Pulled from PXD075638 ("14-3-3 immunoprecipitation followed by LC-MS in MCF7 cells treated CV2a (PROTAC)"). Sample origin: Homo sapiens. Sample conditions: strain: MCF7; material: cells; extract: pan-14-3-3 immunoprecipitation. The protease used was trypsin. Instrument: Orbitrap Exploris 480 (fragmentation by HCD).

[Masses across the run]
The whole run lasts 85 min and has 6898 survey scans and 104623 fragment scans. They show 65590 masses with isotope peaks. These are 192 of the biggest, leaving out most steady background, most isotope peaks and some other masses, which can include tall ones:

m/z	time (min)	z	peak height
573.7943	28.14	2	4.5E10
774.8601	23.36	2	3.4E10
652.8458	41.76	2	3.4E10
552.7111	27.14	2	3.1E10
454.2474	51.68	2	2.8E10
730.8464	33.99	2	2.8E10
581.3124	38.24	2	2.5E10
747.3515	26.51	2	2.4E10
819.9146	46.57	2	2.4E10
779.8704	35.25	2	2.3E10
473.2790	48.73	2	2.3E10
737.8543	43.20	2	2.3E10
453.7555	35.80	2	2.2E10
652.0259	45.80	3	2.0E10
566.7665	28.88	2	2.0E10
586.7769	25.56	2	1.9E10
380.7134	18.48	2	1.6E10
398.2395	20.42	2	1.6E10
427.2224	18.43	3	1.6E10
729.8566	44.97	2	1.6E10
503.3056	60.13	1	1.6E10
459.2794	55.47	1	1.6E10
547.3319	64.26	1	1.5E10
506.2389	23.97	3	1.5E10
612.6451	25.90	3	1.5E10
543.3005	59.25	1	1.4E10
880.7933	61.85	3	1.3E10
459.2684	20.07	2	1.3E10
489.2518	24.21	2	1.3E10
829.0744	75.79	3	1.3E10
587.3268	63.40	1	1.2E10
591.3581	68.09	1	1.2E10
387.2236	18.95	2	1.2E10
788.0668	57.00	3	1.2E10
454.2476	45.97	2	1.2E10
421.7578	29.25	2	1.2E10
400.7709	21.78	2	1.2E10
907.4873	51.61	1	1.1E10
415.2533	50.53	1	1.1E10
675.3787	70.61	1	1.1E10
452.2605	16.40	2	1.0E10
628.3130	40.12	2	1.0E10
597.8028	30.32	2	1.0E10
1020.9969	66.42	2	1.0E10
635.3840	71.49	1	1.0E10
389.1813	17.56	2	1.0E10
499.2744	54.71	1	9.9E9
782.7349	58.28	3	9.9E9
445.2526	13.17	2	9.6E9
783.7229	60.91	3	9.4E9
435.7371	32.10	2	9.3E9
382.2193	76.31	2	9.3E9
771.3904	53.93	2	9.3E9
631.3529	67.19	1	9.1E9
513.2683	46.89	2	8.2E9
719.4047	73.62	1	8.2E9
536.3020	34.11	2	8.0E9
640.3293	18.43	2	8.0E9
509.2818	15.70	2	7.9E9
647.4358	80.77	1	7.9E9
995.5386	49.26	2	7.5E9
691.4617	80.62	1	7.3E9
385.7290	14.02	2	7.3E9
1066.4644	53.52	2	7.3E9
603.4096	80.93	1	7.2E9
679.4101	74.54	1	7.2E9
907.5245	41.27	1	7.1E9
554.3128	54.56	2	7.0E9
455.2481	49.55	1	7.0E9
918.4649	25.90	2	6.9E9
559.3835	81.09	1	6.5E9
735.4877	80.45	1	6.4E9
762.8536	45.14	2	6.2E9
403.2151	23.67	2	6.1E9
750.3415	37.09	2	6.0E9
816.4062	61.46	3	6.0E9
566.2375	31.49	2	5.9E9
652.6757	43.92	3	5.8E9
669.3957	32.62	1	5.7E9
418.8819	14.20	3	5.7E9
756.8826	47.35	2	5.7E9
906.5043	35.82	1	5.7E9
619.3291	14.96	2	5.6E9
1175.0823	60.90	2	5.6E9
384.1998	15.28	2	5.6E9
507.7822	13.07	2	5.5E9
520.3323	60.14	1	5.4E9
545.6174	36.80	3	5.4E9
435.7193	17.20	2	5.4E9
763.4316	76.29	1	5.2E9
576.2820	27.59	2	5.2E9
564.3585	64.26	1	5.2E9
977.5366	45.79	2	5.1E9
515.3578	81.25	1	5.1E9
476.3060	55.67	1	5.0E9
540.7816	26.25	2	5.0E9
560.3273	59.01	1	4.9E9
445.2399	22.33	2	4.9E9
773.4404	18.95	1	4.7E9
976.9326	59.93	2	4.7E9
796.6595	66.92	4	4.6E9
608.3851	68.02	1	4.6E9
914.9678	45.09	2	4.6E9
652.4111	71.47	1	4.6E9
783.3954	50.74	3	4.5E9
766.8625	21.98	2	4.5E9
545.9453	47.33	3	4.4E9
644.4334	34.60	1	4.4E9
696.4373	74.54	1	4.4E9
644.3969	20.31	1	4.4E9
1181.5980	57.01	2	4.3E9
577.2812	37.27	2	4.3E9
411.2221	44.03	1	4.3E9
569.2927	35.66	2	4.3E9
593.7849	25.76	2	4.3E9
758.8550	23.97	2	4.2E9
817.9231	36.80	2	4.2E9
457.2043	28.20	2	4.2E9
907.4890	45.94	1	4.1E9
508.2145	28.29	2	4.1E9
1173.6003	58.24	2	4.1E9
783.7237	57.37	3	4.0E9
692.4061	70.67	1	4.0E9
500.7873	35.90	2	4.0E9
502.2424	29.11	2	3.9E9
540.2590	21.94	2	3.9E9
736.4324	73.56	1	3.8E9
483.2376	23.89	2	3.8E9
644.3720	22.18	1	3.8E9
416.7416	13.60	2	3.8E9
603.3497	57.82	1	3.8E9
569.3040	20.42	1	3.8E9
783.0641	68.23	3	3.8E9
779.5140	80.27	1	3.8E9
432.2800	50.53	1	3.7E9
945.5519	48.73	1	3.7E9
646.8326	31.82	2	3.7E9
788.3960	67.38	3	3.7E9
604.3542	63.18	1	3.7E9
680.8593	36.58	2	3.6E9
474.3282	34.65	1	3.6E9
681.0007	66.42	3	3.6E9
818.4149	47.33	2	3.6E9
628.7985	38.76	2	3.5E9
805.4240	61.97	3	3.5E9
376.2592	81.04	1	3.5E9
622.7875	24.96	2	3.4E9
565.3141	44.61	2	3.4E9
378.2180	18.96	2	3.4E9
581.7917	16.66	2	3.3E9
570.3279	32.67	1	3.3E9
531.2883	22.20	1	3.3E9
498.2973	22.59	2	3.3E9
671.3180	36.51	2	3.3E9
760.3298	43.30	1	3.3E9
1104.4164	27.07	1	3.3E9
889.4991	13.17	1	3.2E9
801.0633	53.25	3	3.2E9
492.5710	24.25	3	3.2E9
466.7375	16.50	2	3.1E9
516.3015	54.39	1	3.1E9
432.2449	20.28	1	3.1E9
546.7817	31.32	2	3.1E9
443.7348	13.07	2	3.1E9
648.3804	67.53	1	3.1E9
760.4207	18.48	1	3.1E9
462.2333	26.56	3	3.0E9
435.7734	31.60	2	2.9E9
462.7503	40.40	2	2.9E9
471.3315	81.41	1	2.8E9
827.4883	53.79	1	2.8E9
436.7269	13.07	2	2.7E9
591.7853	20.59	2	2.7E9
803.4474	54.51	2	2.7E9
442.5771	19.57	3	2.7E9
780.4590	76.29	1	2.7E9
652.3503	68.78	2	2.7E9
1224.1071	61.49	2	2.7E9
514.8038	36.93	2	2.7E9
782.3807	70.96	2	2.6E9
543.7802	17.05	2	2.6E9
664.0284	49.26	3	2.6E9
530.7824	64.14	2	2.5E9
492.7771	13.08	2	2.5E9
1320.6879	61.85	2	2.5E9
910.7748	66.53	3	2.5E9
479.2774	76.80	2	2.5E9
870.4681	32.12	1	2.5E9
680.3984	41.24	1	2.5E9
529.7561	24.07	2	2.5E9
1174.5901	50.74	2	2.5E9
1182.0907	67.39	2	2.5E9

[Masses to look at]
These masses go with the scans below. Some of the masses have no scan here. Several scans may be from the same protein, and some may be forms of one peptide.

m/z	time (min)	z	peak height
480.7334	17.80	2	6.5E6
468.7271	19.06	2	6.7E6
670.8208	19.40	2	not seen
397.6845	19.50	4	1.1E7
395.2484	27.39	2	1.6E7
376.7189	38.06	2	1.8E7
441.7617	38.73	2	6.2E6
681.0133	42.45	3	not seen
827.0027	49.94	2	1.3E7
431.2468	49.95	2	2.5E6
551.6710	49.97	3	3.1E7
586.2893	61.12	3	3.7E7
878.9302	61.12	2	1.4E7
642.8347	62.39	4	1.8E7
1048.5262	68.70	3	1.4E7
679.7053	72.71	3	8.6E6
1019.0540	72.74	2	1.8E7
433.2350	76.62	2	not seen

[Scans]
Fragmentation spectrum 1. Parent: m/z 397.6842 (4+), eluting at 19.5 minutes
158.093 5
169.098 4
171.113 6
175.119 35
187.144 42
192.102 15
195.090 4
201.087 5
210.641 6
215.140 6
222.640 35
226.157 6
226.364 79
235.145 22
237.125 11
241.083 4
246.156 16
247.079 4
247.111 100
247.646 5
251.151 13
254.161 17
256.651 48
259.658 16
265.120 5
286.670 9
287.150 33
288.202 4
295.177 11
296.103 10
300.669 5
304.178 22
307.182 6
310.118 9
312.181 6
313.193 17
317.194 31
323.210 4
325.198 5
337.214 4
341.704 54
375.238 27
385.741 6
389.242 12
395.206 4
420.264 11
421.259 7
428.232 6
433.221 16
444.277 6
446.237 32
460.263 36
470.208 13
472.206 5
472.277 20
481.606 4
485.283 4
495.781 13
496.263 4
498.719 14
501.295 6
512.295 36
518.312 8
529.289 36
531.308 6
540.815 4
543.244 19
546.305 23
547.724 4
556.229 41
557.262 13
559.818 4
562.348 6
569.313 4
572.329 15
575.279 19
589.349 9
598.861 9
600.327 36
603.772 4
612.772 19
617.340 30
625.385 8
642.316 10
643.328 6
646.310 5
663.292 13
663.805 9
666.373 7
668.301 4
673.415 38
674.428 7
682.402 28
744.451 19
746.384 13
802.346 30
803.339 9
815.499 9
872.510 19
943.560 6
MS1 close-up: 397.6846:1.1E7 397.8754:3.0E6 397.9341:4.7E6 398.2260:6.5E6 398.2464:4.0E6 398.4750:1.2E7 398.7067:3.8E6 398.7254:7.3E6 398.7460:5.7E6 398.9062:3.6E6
Candidate peptides:
  VYTLDGHC[Carbamidomethyl]VAC[Carbamidomethyl]HR	very high
Source protein: E3 ubiquitin-protein ligase TRIM32 (TRIM32, Q13049)
Fragment matches: 158.093 (y1-NH3), 175.119 (y1), 235.145 (a2), 312.181 (y2), 470.208 (y7(2+)), 472.206 (y3), 498.719 (y8(2+)), 543.244 (y4), 547.724 (y9-NH3(2+)), 556.229 (y9(2+)), 603.772 (y10-H2O(2+)), 612.772 (y10(2+)), 642.316 (y5), 663.292 (y11(2+)), 802.346 (y6)
Probable co-eluting peptide: FRELAEEAAR (3+), giving 246.156 (y2), 304.178 (b2), 317.194 (y3), 433.221 (b3), 446.237 (y4), 546.305 (b4), 575.279 (y5), 617.340 (b5), 746.384 (b6)

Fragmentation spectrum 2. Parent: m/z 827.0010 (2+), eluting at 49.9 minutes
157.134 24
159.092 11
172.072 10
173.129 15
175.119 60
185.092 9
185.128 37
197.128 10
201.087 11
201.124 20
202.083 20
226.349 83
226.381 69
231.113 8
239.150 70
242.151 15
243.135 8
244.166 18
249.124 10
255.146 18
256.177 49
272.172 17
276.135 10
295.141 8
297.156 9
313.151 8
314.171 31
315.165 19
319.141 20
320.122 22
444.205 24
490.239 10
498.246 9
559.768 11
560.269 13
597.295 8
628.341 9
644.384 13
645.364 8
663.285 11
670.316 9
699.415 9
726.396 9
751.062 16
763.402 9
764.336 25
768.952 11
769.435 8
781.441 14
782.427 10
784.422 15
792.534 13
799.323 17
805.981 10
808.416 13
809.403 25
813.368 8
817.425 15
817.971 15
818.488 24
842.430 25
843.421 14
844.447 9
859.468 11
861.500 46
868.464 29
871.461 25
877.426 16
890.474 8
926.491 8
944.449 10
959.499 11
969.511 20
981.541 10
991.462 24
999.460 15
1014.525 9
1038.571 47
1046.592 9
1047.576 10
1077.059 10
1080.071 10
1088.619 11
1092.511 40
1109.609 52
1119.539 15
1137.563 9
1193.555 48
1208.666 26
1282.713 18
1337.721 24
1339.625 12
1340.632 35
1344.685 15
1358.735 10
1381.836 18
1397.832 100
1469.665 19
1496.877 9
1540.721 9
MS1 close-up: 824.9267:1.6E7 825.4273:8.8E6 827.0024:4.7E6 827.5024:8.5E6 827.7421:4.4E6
Candidate peptides:
  VRPVLNLPGPGPALPR	high
Source protein: Uncharacterized protein MISP3 (MISP3, Q96FF7)
Fragment matches: 175.119 (y1), 239.150 (b2-NH3), 255.146 (y2-NH3), 256.177 (b2), 272.172 (y2), 699.415 (y14(2+)), 768.952 (y15-NH3(2+)), 818.488 (prec-NH3(2+)), 861.500 (y9), 1088.619 (y11), 1381.836 (b14), 1397.832 (y14)

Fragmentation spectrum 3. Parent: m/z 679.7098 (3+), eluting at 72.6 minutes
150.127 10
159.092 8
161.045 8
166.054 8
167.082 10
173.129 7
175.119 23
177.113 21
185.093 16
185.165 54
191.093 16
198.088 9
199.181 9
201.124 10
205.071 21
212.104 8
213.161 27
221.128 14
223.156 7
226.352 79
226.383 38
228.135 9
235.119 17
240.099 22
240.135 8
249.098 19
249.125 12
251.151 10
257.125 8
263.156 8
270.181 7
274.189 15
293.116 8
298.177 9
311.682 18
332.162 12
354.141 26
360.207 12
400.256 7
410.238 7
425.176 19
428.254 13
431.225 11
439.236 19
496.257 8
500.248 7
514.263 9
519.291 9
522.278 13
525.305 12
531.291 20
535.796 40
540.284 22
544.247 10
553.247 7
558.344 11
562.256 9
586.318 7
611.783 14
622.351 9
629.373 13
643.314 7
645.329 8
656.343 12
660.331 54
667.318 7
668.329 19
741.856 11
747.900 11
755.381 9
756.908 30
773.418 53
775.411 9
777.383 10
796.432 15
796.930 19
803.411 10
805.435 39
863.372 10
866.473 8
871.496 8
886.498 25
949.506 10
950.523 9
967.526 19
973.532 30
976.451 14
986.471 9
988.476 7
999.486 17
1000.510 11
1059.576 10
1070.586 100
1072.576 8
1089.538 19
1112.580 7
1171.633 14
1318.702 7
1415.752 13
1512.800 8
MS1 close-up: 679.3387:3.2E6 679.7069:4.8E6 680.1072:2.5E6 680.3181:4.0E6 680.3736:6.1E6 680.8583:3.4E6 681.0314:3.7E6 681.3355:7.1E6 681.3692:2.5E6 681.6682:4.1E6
Candidate peptides:
  VLGSAPPPFTPSLLEQEVR	high
Source protein: Uncharacterized protein MISP3 (MISP3, Q96FF7)
Fragment matches: 167.082 (internal-PS-H2O), 173.129 (internal-SL-CO), 175.119 (y1), 185.093 (internal-PS), 185.165 (a2), 201.124 (internal-SL), 213.161 (b2), 221.128 (internal-FT-CO), 249.125 (internal-FT), 270.181 (b3), 274.189 (y2), 298.177 (internal-PSL), 400.256 (a5), 410.238 (b5-H2O), 428.254 (b5), 439.236 (internal-PPPF), 514.263 (y4-NH3), 525.305 (b6), 531.291 (y4), 535.796 (y9(2+)), 540.284 (internal-PPPFT), 586.318 (y10(2+)), 622.351 (b7), 660.331 (y5), 747.900 (y13-H2O(2+)), 756.908 (y13(2+)), 773.418 (y6), 796.432 (y14-H2O(2+)), 796.930 (y14-H2O(2+) isotope), 805.435 (y14(2+)), 866.473 (b9), 886.498 (y7), 949.506 (b10-H2O), 967.526 (b10), 973.532 (y8), 1070.586 (y9), 1171.633 (y10), 1318.702 (y11), 1415.752 (y12), 1512.800 (y13)

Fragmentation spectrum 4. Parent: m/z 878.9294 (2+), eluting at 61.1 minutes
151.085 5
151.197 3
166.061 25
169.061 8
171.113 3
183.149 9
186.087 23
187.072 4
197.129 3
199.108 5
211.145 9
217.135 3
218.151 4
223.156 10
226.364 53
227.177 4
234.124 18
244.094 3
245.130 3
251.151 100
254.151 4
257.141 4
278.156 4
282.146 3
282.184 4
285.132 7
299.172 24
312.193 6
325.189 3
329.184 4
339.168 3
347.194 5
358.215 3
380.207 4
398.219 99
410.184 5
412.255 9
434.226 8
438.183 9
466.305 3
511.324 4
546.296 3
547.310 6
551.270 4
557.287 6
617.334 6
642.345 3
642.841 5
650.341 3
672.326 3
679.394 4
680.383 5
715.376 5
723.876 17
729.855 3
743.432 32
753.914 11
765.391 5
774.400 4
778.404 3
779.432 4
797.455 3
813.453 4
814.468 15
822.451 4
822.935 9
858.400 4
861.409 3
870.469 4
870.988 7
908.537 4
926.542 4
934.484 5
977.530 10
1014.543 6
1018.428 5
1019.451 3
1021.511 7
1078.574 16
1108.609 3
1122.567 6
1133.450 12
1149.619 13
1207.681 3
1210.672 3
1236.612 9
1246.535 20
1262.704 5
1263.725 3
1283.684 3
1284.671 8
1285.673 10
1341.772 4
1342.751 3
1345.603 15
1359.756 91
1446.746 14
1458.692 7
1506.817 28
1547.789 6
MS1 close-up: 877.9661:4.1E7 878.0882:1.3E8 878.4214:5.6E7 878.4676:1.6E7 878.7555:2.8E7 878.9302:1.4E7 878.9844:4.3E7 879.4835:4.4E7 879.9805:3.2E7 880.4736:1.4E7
Candidate peptides:
  GQLLVLDC[Carbamidomethyl]WDHC[Carbamidomethyl]IK	high
Source protein: E3 ubiquitin-protein ligase TRIM32 (TRIM32, Q13049)
Fragment matches: 169.061 (b2-NH3), 186.087 (b2), 282.146 (b3-NH3), 299.172 (b3), 412.255 (b4), 511.324 (b5), 557.287 (y4), 729.855 (y11(2+)), 858.400 (y6), 1018.428 (y7), 1133.450 (y8), 1246.535 (y9), 1345.603 (y10), 1458.692 (y11)
Probable co-eluting peptide: IHFPLATYAPVISAEK (2+), giving 251.151 (b2), 347.194 (y3), 398.219 (b3), 434.226 (y4), 547.310 (y5), 679.394 (b6), 743.432 (y7), 814.468 (y8), 977.530 (y9), 1014.543 (b9), 1078.574 (y10), 1149.619 (y11), 1262.704 (y12), 1359.756 (y13), 1506.817 (y14)

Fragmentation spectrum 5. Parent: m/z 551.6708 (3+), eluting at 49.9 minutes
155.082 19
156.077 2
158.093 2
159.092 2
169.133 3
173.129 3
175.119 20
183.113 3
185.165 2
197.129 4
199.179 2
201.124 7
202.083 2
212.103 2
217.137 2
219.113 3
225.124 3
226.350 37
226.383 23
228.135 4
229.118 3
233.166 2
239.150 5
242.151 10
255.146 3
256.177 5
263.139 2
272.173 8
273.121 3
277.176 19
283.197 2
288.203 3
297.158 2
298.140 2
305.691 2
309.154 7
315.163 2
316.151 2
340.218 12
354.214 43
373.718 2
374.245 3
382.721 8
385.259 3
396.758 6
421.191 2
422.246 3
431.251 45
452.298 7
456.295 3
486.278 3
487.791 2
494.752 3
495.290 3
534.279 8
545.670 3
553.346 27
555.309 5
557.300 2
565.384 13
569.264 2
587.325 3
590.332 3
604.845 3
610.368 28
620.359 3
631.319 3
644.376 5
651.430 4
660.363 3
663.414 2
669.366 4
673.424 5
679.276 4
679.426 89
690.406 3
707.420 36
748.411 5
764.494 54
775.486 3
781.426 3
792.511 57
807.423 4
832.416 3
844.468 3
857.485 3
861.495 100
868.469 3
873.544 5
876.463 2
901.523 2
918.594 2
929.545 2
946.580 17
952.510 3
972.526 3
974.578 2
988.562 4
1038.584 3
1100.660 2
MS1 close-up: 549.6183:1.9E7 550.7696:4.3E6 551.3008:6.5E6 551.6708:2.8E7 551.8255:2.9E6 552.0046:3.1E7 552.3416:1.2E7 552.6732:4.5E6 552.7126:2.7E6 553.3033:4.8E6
Same neutral mass as scan 2, in a different charge state and at about the same time. Recurring here: scan 2's b2, y1, y2 and y9.
Candidate peptides:
  VRPVLNLPGPGPALPR	very high
Source protein: Uncharacterized protein MISP3 (MISP3, Q96FF7)
Fragment matches: 155.082 (internal-PG), 158.093 (y1-NH3), 169.133 (internal-PV-CO), 175.119 (y1), 197.129 (internal-PV), 212.103 (internal-GPG), 228.135 (internal-LN), 239.150 (b2-NH3), 255.146 (y2-NH3), 256.177 (b2), 272.173 (y2), 277.176 (y5(2+)), 283.197 (b5(2+)), 305.691 (y6(2+)), 309.154 (internal-PGPG), 340.218 (b6(2+)), 354.214 (y7(2+)), 382.721 (y8(2+)), 385.259 (y3), 396.758 (b7(2+)), 431.251 (y9(2+)), 452.298 (b4), 456.295 (y4), 487.791 (y10(2+)), 545.670 (prec-H2O(3+)), 553.346 (y5), 565.384 (b5), 610.368 (y6), 651.430 (a6), 679.426 (b6), 707.420 (y7), 775.486 (b7-NH3), 792.511 (b7), 844.468 (y9-NH3), 861.495 (y9), 918.594 (a9), 946.580 (b9), 974.578 (y10), 1100.660 (b11)

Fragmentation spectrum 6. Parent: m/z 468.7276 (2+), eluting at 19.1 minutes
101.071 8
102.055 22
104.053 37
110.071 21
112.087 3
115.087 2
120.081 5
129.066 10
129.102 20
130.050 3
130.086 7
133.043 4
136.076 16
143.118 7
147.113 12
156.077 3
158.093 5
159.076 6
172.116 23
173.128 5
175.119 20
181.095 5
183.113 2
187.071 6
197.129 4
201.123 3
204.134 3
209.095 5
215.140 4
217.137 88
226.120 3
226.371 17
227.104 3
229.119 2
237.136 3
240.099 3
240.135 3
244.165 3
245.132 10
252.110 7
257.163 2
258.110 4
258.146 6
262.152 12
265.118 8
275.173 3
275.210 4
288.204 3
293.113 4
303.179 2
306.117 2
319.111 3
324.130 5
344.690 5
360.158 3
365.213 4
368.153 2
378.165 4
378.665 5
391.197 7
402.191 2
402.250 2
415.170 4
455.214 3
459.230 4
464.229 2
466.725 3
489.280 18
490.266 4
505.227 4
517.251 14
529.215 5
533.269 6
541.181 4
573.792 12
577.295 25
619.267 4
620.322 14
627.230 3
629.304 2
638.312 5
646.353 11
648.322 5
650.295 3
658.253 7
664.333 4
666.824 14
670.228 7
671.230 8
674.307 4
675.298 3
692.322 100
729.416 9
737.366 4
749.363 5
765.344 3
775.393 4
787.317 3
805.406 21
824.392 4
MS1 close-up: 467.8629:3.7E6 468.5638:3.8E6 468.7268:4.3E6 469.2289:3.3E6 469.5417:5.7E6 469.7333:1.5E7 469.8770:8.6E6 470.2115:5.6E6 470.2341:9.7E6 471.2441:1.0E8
Candidate peptides:
  MIDSVESR	very high
Source protein: Phosphatidylinositol-3,5-bisphosphate 3-phosphatase MTMR4 (MTMR4, Q9NYA4)
Fragment matches: 102.055 (imm E), 104.053 (imm M), 112.087 (imm R-NH3), 158.093 (y1-NH3), 175.119 (y1), 217.137 (a2), 245.132 (b2), 262.152 (y2), 360.158 (b3), 391.197 (y3), 490.266 (y4), 577.295 (y5), 674.307 (y6-H2O), 675.298 (b6), 692.322 (y6), 805.406 (y7)

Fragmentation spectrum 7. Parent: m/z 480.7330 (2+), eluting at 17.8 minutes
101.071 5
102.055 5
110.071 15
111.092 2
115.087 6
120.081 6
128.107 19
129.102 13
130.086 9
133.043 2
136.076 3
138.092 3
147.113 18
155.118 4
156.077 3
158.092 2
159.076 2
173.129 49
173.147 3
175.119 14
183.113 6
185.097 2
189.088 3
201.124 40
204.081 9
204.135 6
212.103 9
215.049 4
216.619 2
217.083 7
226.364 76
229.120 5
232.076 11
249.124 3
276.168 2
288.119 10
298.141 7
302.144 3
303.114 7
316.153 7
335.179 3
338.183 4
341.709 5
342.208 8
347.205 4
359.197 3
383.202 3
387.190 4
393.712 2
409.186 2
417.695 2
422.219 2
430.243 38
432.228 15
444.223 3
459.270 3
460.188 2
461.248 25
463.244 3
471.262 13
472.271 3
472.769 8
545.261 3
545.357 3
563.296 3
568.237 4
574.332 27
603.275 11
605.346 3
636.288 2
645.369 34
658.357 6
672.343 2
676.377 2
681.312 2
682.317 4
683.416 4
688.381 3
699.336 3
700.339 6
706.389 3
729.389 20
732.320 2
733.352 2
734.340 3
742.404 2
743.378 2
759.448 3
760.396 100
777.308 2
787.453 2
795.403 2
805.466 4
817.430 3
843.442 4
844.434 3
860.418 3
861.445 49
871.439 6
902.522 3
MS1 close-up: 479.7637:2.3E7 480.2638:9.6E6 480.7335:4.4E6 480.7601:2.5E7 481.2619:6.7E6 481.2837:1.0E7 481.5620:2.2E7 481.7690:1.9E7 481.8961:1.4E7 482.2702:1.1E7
Candidate peptides:
  AC[Carbamidomethyl]ALDPGTR	high
Source protein: Phosphatidylinositol-3,5-bisphosphate 3-phosphatase MTMR4 (MTMR4, Q9NYA4)
Fragment matches: 133.043 (imm C(cam)), 158.092 (y1-NH3), 175.119 (y1), 204.081 (a2), 232.076 (b2), 276.168 (y2), 303.114 (b3), 430.243 (y4), 545.261 (y5), 658.357 (y6), 729.389 (y7)

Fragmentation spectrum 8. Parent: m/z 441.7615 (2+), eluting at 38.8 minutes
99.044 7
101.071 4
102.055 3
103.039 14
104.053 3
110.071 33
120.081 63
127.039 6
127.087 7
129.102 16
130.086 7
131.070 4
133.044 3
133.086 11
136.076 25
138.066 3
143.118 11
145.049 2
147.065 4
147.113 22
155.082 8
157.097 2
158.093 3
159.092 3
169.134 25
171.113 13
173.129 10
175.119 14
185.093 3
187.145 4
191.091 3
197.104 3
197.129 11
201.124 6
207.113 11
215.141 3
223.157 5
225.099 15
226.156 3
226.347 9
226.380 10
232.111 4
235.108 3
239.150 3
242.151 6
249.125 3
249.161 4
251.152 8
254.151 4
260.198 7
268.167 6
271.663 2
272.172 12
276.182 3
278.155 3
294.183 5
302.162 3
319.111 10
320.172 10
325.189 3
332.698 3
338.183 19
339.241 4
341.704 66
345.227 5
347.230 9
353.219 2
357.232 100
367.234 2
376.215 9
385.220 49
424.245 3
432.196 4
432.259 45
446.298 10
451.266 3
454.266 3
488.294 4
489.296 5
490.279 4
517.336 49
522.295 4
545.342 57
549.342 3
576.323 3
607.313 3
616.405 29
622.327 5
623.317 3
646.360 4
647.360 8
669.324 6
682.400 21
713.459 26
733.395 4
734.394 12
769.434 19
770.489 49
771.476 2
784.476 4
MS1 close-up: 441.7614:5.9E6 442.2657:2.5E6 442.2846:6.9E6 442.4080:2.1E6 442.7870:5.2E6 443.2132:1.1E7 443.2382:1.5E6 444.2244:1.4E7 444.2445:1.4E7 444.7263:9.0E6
Candidate peptides:
  VTHIEKR	moderate
Source protein: RELT-like protein 2 (RELL2, Q8NC24), if the peptide is right
Fragment matches: 102.055 (imm E), 110.071 (imm H), 158.093 (y1-NH3), 173.129 (a2), 175.119 (y1), 201.124 (b2), 320.172 (b3-H2O), 332.698 (y5-H2O(2+)), 338.183 (b3), 341.704 (y5(2+)), 432.259 (y3), 451.266 (b4), 545.342 (y4), 682.400 (y5)
Probable co-eluting peptide: LGPVAVSIK (2+), giving 147.113 (y1), 171.113 (b2), 260.198 (y2), 268.167 (b3), 347.230 (y3), 367.234 (b4), 446.298 (y4), 517.336 (y5), 616.405 (y6), 713.459 (y7)

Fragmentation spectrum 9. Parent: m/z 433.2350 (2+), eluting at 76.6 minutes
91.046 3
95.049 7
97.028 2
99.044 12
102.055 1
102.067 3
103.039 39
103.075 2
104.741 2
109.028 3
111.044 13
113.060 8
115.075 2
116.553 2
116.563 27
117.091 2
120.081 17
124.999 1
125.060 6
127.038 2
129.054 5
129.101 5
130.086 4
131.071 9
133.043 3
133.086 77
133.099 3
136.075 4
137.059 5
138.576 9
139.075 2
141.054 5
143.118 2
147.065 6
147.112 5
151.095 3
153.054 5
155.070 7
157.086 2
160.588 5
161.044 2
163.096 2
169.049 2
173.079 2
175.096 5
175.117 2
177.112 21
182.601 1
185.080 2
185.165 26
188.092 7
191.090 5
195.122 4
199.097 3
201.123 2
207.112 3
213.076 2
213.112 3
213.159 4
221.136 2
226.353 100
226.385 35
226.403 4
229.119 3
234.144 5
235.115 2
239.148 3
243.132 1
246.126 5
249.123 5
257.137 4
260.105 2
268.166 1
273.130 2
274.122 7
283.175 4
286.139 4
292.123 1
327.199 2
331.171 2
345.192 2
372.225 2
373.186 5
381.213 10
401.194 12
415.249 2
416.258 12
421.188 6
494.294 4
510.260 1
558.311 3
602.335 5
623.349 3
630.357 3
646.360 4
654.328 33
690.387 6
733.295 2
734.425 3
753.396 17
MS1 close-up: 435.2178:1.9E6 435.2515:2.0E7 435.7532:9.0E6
Candidate peptides:
  IEELFSK	high
Source protein: RBBP8 N-terminal-like protein (RBBP8NL, Q8NC74)
Fragment matches: 102.055 (imm E), 120.081 (imm F), 129.101 (y1-H2O), 130.086 (y1-NH3), 147.112 (y1), 234.144 (y2), 243.132 (b2), 381.213 (y3), 494.294 (y4), 623.349 (y5)

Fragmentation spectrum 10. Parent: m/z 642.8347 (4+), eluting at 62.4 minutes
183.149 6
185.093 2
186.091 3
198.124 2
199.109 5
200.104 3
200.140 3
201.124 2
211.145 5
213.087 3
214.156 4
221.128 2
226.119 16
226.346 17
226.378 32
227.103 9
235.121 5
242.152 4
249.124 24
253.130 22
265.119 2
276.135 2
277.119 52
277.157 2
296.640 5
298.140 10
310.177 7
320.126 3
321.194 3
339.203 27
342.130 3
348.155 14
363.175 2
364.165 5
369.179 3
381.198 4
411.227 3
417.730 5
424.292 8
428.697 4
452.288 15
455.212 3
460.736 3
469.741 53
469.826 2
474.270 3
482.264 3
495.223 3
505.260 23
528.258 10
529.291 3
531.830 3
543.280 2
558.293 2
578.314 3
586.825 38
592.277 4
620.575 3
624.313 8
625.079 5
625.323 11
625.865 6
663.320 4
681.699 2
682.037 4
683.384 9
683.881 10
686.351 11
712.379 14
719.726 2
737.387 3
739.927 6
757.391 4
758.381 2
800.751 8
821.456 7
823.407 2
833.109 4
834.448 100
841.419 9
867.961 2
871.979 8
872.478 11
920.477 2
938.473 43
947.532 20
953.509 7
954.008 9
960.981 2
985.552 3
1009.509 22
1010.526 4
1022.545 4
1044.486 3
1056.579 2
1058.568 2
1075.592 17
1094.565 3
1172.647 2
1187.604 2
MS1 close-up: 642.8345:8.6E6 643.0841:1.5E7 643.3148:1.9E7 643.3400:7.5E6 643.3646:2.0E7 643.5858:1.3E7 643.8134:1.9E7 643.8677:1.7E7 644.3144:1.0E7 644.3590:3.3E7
Candidate peptides:
  APDELHYTYLDTFGRPVIVAYK	high
Source protein: Dolichyl-diphosphooligosaccharide--protein glycosyltransferase subunit 1 (RPN1, P04843)
Fragment matches: 310.177 (y2), 455.212 (b8-H2O(2+)), 625.079 (y21(4+)), 625.865 (y11(2+)), 663.320 (b6), 681.699 (y17(3+)), 682.037 (y17(3+) isotope), 683.384 (y12(2+)), 683.881 (y12(2+) isotope), 739.927 (y13(2+)), 800.751 (y20(3+)), 821.456 (y14(2+)), 833.109 (y21(3+)), 871.979 (y15(2+)), 872.478 (y15(2+) isotope), 953.509 (y16(2+)), 954.008 (y16(2+) isotope), 1094.565 (b19(2+))

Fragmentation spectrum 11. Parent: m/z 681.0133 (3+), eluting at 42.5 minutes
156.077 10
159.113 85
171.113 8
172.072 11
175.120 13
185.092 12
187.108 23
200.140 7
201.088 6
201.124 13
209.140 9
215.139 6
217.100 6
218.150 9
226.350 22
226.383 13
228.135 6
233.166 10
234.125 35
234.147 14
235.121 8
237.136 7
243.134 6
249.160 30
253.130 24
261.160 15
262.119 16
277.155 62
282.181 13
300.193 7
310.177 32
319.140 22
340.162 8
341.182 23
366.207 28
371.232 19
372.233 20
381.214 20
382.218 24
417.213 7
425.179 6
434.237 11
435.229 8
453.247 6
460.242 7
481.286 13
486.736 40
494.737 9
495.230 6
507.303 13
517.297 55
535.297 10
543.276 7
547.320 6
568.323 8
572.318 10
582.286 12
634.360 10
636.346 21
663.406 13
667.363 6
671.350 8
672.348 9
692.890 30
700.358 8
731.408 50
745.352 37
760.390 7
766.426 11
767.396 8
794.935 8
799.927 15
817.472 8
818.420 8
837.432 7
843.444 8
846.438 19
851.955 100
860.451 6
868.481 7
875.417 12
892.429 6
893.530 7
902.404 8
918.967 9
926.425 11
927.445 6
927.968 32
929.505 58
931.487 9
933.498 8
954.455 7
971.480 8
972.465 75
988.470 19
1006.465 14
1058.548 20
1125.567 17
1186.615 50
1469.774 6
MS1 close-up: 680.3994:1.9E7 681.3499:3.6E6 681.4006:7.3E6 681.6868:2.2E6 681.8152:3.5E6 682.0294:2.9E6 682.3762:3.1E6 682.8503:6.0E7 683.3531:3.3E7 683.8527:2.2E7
Candidate peptides:
  SVYGTAEFKEPTPSLTASR	very high
Source protein: Uncharacterized protein MISP3 (MISP3, Q96FF7)
Fragment matches: 159.113 (a2), 175.120 (y1), 187.108 (b2), 366.207 (y7(2+)), 417.213 (y4-NH3), 434.237 (y4), 547.320 (y5), 634.360 (y6), 667.363 (y12(2+)), 731.408 (y7), 767.396 (y14(2+)), 837.432 (y16-H2O(2+)), 846.438 (y16(2+)), 918.967 (y17-H2O(2+)), 927.968 (y17(2+)), 929.505 (y9), 1058.548 (y10)

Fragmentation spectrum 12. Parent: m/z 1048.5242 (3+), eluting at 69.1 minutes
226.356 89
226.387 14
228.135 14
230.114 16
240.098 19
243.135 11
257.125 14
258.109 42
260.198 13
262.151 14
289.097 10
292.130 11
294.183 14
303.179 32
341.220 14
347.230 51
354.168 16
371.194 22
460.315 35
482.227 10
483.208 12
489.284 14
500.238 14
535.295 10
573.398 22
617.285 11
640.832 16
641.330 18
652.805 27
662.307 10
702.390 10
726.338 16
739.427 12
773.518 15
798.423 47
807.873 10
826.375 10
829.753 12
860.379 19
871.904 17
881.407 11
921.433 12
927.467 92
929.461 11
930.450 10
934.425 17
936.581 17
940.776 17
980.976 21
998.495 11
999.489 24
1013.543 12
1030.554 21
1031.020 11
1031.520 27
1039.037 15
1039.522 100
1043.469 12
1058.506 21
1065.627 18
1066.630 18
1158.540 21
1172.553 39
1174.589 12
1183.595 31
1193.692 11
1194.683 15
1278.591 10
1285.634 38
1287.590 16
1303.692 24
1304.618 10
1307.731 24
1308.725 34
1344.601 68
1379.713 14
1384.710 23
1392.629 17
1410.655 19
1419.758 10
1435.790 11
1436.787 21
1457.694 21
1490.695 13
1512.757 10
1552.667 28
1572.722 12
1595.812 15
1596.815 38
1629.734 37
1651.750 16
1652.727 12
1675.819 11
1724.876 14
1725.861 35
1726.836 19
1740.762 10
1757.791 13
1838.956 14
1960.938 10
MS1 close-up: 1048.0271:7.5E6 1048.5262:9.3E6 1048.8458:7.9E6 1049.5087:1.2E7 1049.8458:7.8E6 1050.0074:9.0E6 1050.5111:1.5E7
Candidate peptides:
  LPIPDQQLYDPVLVC[Carbamidomethyl]NSC[Carbamidomethyl]YEHIQVSR	high
Source protein: Phosphatidylinositol-3,5-bisphosphate 3-phosphatase MTMR4 (MTMR4, Q9NYA4)
Fragment matches: 262.151 (y2), 489.284 (y4), 739.427 (y6), 826.375 (y13(2+)), 940.776 (y23(3+)), 980.976 (y16(2+)), 1031.520 (y8), 1183.595 (b10), 1278.591 (y10), 1304.618 (y21(2+)), 1379.713 (b12), 1392.629 (y11), 1410.655 (y23(2+)), 1552.667 (y12), 1651.750 (y13), 1960.938 (y16)
Probable co-eluting peptide: QEIEC[Carbamidomethyl]QNQEYSLLLSIK (2+), giving 258.109 (b2), 260.198 (y2), 347.230 (y3), 371.194 (b3), 460.315 (y4), 500.238 (b4), 573.398 (y5), 773.518 (y7), 936.581 (y8), 1065.627 (y9), 1307.731 (y11), 1435.790 (y12), 1595.812 (y13)

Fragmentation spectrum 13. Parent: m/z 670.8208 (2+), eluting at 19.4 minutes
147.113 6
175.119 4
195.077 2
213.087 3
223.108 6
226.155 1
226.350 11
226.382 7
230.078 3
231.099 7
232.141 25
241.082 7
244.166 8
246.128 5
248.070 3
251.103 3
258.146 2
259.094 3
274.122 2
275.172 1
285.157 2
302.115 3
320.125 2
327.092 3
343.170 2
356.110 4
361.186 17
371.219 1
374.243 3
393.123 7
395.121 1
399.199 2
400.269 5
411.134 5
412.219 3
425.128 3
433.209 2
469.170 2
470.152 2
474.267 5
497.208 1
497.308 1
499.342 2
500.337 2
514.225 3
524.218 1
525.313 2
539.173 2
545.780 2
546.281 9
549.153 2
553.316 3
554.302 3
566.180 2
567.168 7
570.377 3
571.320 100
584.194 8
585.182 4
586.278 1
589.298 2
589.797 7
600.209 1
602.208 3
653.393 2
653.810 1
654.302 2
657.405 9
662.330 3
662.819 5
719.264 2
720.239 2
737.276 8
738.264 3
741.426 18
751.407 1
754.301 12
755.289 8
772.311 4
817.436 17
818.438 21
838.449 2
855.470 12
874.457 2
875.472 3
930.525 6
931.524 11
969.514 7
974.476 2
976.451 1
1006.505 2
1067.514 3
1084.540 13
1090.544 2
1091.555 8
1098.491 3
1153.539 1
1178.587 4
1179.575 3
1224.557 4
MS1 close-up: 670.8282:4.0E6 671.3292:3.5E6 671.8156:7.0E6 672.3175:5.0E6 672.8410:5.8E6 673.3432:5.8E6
Candidate peptides:
  YSC[Carbamidomethyl]LC[Carbamidomethyl]SAVRPK	high
Source protein: E3 ubiquitin-protein ligase TRIM32 (TRIM32, Q13049)
Fragment matches: 147.113 (y1), 223.108 (a2), 226.155 (y2-H2O), 244.166 (y2), 251.103 (b2), 393.123 (b3-H2O), 400.269 (y3), 411.134 (b3), 499.342 (y4), 524.218 (b4), 545.780 (y9(2+)), 570.377 (y5), 589.298 (y10(2+)), 657.405 (y6), 817.436 (y7), 930.525 (y8), 1090.544 (y9)

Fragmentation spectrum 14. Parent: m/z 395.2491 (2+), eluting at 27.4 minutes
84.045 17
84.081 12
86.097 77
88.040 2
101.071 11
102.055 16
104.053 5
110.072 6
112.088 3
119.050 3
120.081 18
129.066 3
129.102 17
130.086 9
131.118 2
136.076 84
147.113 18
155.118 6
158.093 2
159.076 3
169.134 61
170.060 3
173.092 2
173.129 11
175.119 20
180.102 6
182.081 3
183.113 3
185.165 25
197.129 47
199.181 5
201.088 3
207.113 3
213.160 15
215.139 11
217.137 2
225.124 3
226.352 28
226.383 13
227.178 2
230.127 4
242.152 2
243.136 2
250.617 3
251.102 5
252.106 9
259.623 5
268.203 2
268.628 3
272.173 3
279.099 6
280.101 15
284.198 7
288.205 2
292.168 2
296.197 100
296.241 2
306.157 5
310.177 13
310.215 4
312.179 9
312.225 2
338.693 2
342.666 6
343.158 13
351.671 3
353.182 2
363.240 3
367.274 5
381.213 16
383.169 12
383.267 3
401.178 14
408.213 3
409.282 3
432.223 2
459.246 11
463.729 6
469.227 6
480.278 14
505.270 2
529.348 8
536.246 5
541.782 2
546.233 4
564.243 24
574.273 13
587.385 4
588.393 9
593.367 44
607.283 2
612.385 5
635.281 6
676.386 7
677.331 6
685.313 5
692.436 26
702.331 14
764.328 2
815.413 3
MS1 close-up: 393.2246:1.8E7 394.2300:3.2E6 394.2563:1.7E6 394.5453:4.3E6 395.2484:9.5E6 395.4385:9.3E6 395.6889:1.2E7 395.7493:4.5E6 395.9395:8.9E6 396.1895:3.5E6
Candidate peptides:
  PVIVAYK	very high
Source protein: Dolichyl-diphosphooligosaccharide--protein glycosyltransferase subunit 1 (RPN1, P04843)
Fragment matches: 84.081 (imm K-NH3), 86.097 (imm L/I), 129.102 (y1-H2O), 130.086 (y1-NH3), 136.076 (imm Y), 147.113 (y1), 169.134 (a2), 197.129 (b2), 284.198 (internal-IVA), 292.168 (y2-H2O), 310.177 (y2), 310.215 (b3), 381.213 (y3), 383.267 (internal-VIVA), 409.282 (b4), 480.278 (y4), 593.367 (y5), 692.436 (y6)

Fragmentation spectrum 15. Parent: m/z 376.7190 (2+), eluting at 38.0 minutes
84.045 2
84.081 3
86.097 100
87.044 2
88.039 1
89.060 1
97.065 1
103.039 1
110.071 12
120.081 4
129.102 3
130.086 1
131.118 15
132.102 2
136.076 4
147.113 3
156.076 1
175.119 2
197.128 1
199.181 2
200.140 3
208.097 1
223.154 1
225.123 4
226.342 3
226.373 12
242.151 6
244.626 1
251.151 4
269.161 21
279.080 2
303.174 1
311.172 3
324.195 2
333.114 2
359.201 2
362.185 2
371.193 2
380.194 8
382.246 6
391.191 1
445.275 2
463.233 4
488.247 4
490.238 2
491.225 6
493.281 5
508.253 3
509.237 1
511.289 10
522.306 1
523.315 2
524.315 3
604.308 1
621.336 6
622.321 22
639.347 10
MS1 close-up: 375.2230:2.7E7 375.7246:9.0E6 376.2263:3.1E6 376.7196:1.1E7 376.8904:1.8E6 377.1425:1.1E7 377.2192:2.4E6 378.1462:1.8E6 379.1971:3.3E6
Candidate peptides:
  LEGALHL	low
  LEGAIHL	low
The sequence fits with Ile and with Leu.
Source protein: RBBP8 N-terminal-like protein (RBBP8NL, Q8NC74) (or a close relative), if the peptide is right
Fragment matches under the best match: 84.045 (imm E-H2O), 86.097 (imm L/I), 110.071 (imm H), 132.102 (y1), 225.123 (b2-H2O), 242.151 (internal-GAL), 251.151 (y2-H2O), 269.161 (y2), 311.172 (b6(2+)), 371.193 (b4), 382.246 (y3), 621.336 (b6), 639.347 (y6)

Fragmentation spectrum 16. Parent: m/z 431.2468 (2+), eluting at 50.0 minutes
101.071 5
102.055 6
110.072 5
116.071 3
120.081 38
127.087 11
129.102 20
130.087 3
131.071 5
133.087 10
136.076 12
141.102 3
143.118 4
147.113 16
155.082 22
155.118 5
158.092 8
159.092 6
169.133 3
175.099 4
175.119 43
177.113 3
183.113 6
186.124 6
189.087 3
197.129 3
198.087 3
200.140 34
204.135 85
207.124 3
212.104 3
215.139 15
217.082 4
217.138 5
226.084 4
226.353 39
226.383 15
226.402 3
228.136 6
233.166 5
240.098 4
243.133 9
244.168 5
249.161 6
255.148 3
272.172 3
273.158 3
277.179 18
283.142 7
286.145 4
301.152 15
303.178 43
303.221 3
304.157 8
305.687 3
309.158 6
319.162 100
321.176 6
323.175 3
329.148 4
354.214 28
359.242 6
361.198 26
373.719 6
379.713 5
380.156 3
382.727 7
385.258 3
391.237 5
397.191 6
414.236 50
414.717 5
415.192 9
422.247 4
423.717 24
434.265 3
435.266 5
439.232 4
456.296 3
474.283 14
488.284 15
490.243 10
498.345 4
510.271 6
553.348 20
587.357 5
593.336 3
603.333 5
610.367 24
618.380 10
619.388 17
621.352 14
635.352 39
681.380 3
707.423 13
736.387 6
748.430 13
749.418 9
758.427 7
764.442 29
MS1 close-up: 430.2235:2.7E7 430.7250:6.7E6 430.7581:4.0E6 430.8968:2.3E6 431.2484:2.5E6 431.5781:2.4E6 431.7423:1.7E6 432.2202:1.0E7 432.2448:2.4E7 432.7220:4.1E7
Relative to scan 5, this peptide measures about 791.51 Da lighter. Recurring here: that scan's y4, y5, y5(2+), y6, y6(2+), y7, y7(2+) and y8(2+).
Candidate peptides:
  PGPGPALPR	high
Source protein: Uncharacterized protein MISP3 (MISP3, Q96FF7)
Fragment matches: 127.087 (a2), 155.082 (b2), 158.092 (y1-NH3), 175.119 (y1), 212.104 (internal-GPG), 255.148 (y2-NH3), 272.172 (y2), 277.179 (y5(2+)), 305.687 (y6(2+)), 309.158 (b4), 323.175 (internal-PGPA), 354.214 (y7(2+)), 382.727 (y8(2+)), 385.258 (y3), 422.247 (prec-H2O(2+)), 456.296 (y4), 553.348 (y5), 593.336 (y6-NH3), 610.367 (y6), 707.423 (y7), 764.442 (y8)

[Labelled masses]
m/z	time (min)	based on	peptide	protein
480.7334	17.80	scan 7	AC[Carbamidomethyl]ALDPGTR	MTMR4
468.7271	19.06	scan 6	MIDSVESR	MTMR4
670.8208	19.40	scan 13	YSC[Carbamidomethyl]LC[Carbamidomethyl]SAVRPK	TRIM32
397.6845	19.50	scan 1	VYTLDGHC[Carbamidomethyl]VAC[Carbamidomethyl]HR	TRIM32
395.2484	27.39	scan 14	PVIVAYK	RPN1
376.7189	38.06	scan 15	LEGALHL (only a guess)	RBBP8NL (or a close relative), if the peptide is right
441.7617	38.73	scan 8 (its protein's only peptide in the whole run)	VTHIEKR (uncertain)	RELL2, if the peptide is right (rests on one peptide)
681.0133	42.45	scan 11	SVYGTAEFKEPTPSLTASR	MISP3
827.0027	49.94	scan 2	VRPVLNLPGPGPALPR	MISP3
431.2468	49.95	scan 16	PGPGPALPR	MISP3
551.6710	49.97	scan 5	VRPVLNLPGPGPALPR	MISP3
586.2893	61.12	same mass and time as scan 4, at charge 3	GQLLVLDC[Carbamidomethyl]WDHC[Carbamidomethyl]IK	TRIM32
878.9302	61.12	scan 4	GQLLVLDC[Carbamidomethyl]WDHC[Carbamidomethyl]IK	TRIM32
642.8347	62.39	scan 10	APDELHYTYLDTFGRPVIVAYK	RPN1
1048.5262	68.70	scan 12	LPIPDQQLYDPVLVC[Carbamidomethyl]NSC[Carbamidomethyl]YEHIQVSR	MTMR4
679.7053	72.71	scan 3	VLGSAPPPFTPSLLEQEVR	MISP3
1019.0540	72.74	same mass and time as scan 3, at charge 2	VLGSAPPPFTPSLLEQEVR	MISP3
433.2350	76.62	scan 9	IEELFSK	RBBP8NL

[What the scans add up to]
- Scans 1, 4 and 13: 3 peptides of E3 ubiquitin-protein ligase TRIM32 (TRIM32, Q13049). These scans cover residues 454-466, 507-517 and 628-641 of its 653 residues.
- Scans 2, 3, 5, 11 and 16: 4 peptides of Uncharacterized protein MISP3 (MISP3, Q96FF7). These scans cover residues 39-54, 141-159 and 174-192 of its 219 residues.
- Scans 6, 7 and 12: 3 peptides of Phosphatidylinositol-3,5-bisphosphate 3-phosphatase MTMR4 (MTMR4, Q9NYA4). These scans cover residues 75-82, 258-266 and 1152-1177 of its 1195 residues.
- Scans 10 and 14: 2 peptides of Dolichyl-diphosphooligosaccharide--protein glycosyltransferase subunit 1 (RPN1, P04843). These scans cover residues 392-413 of its 607 residues.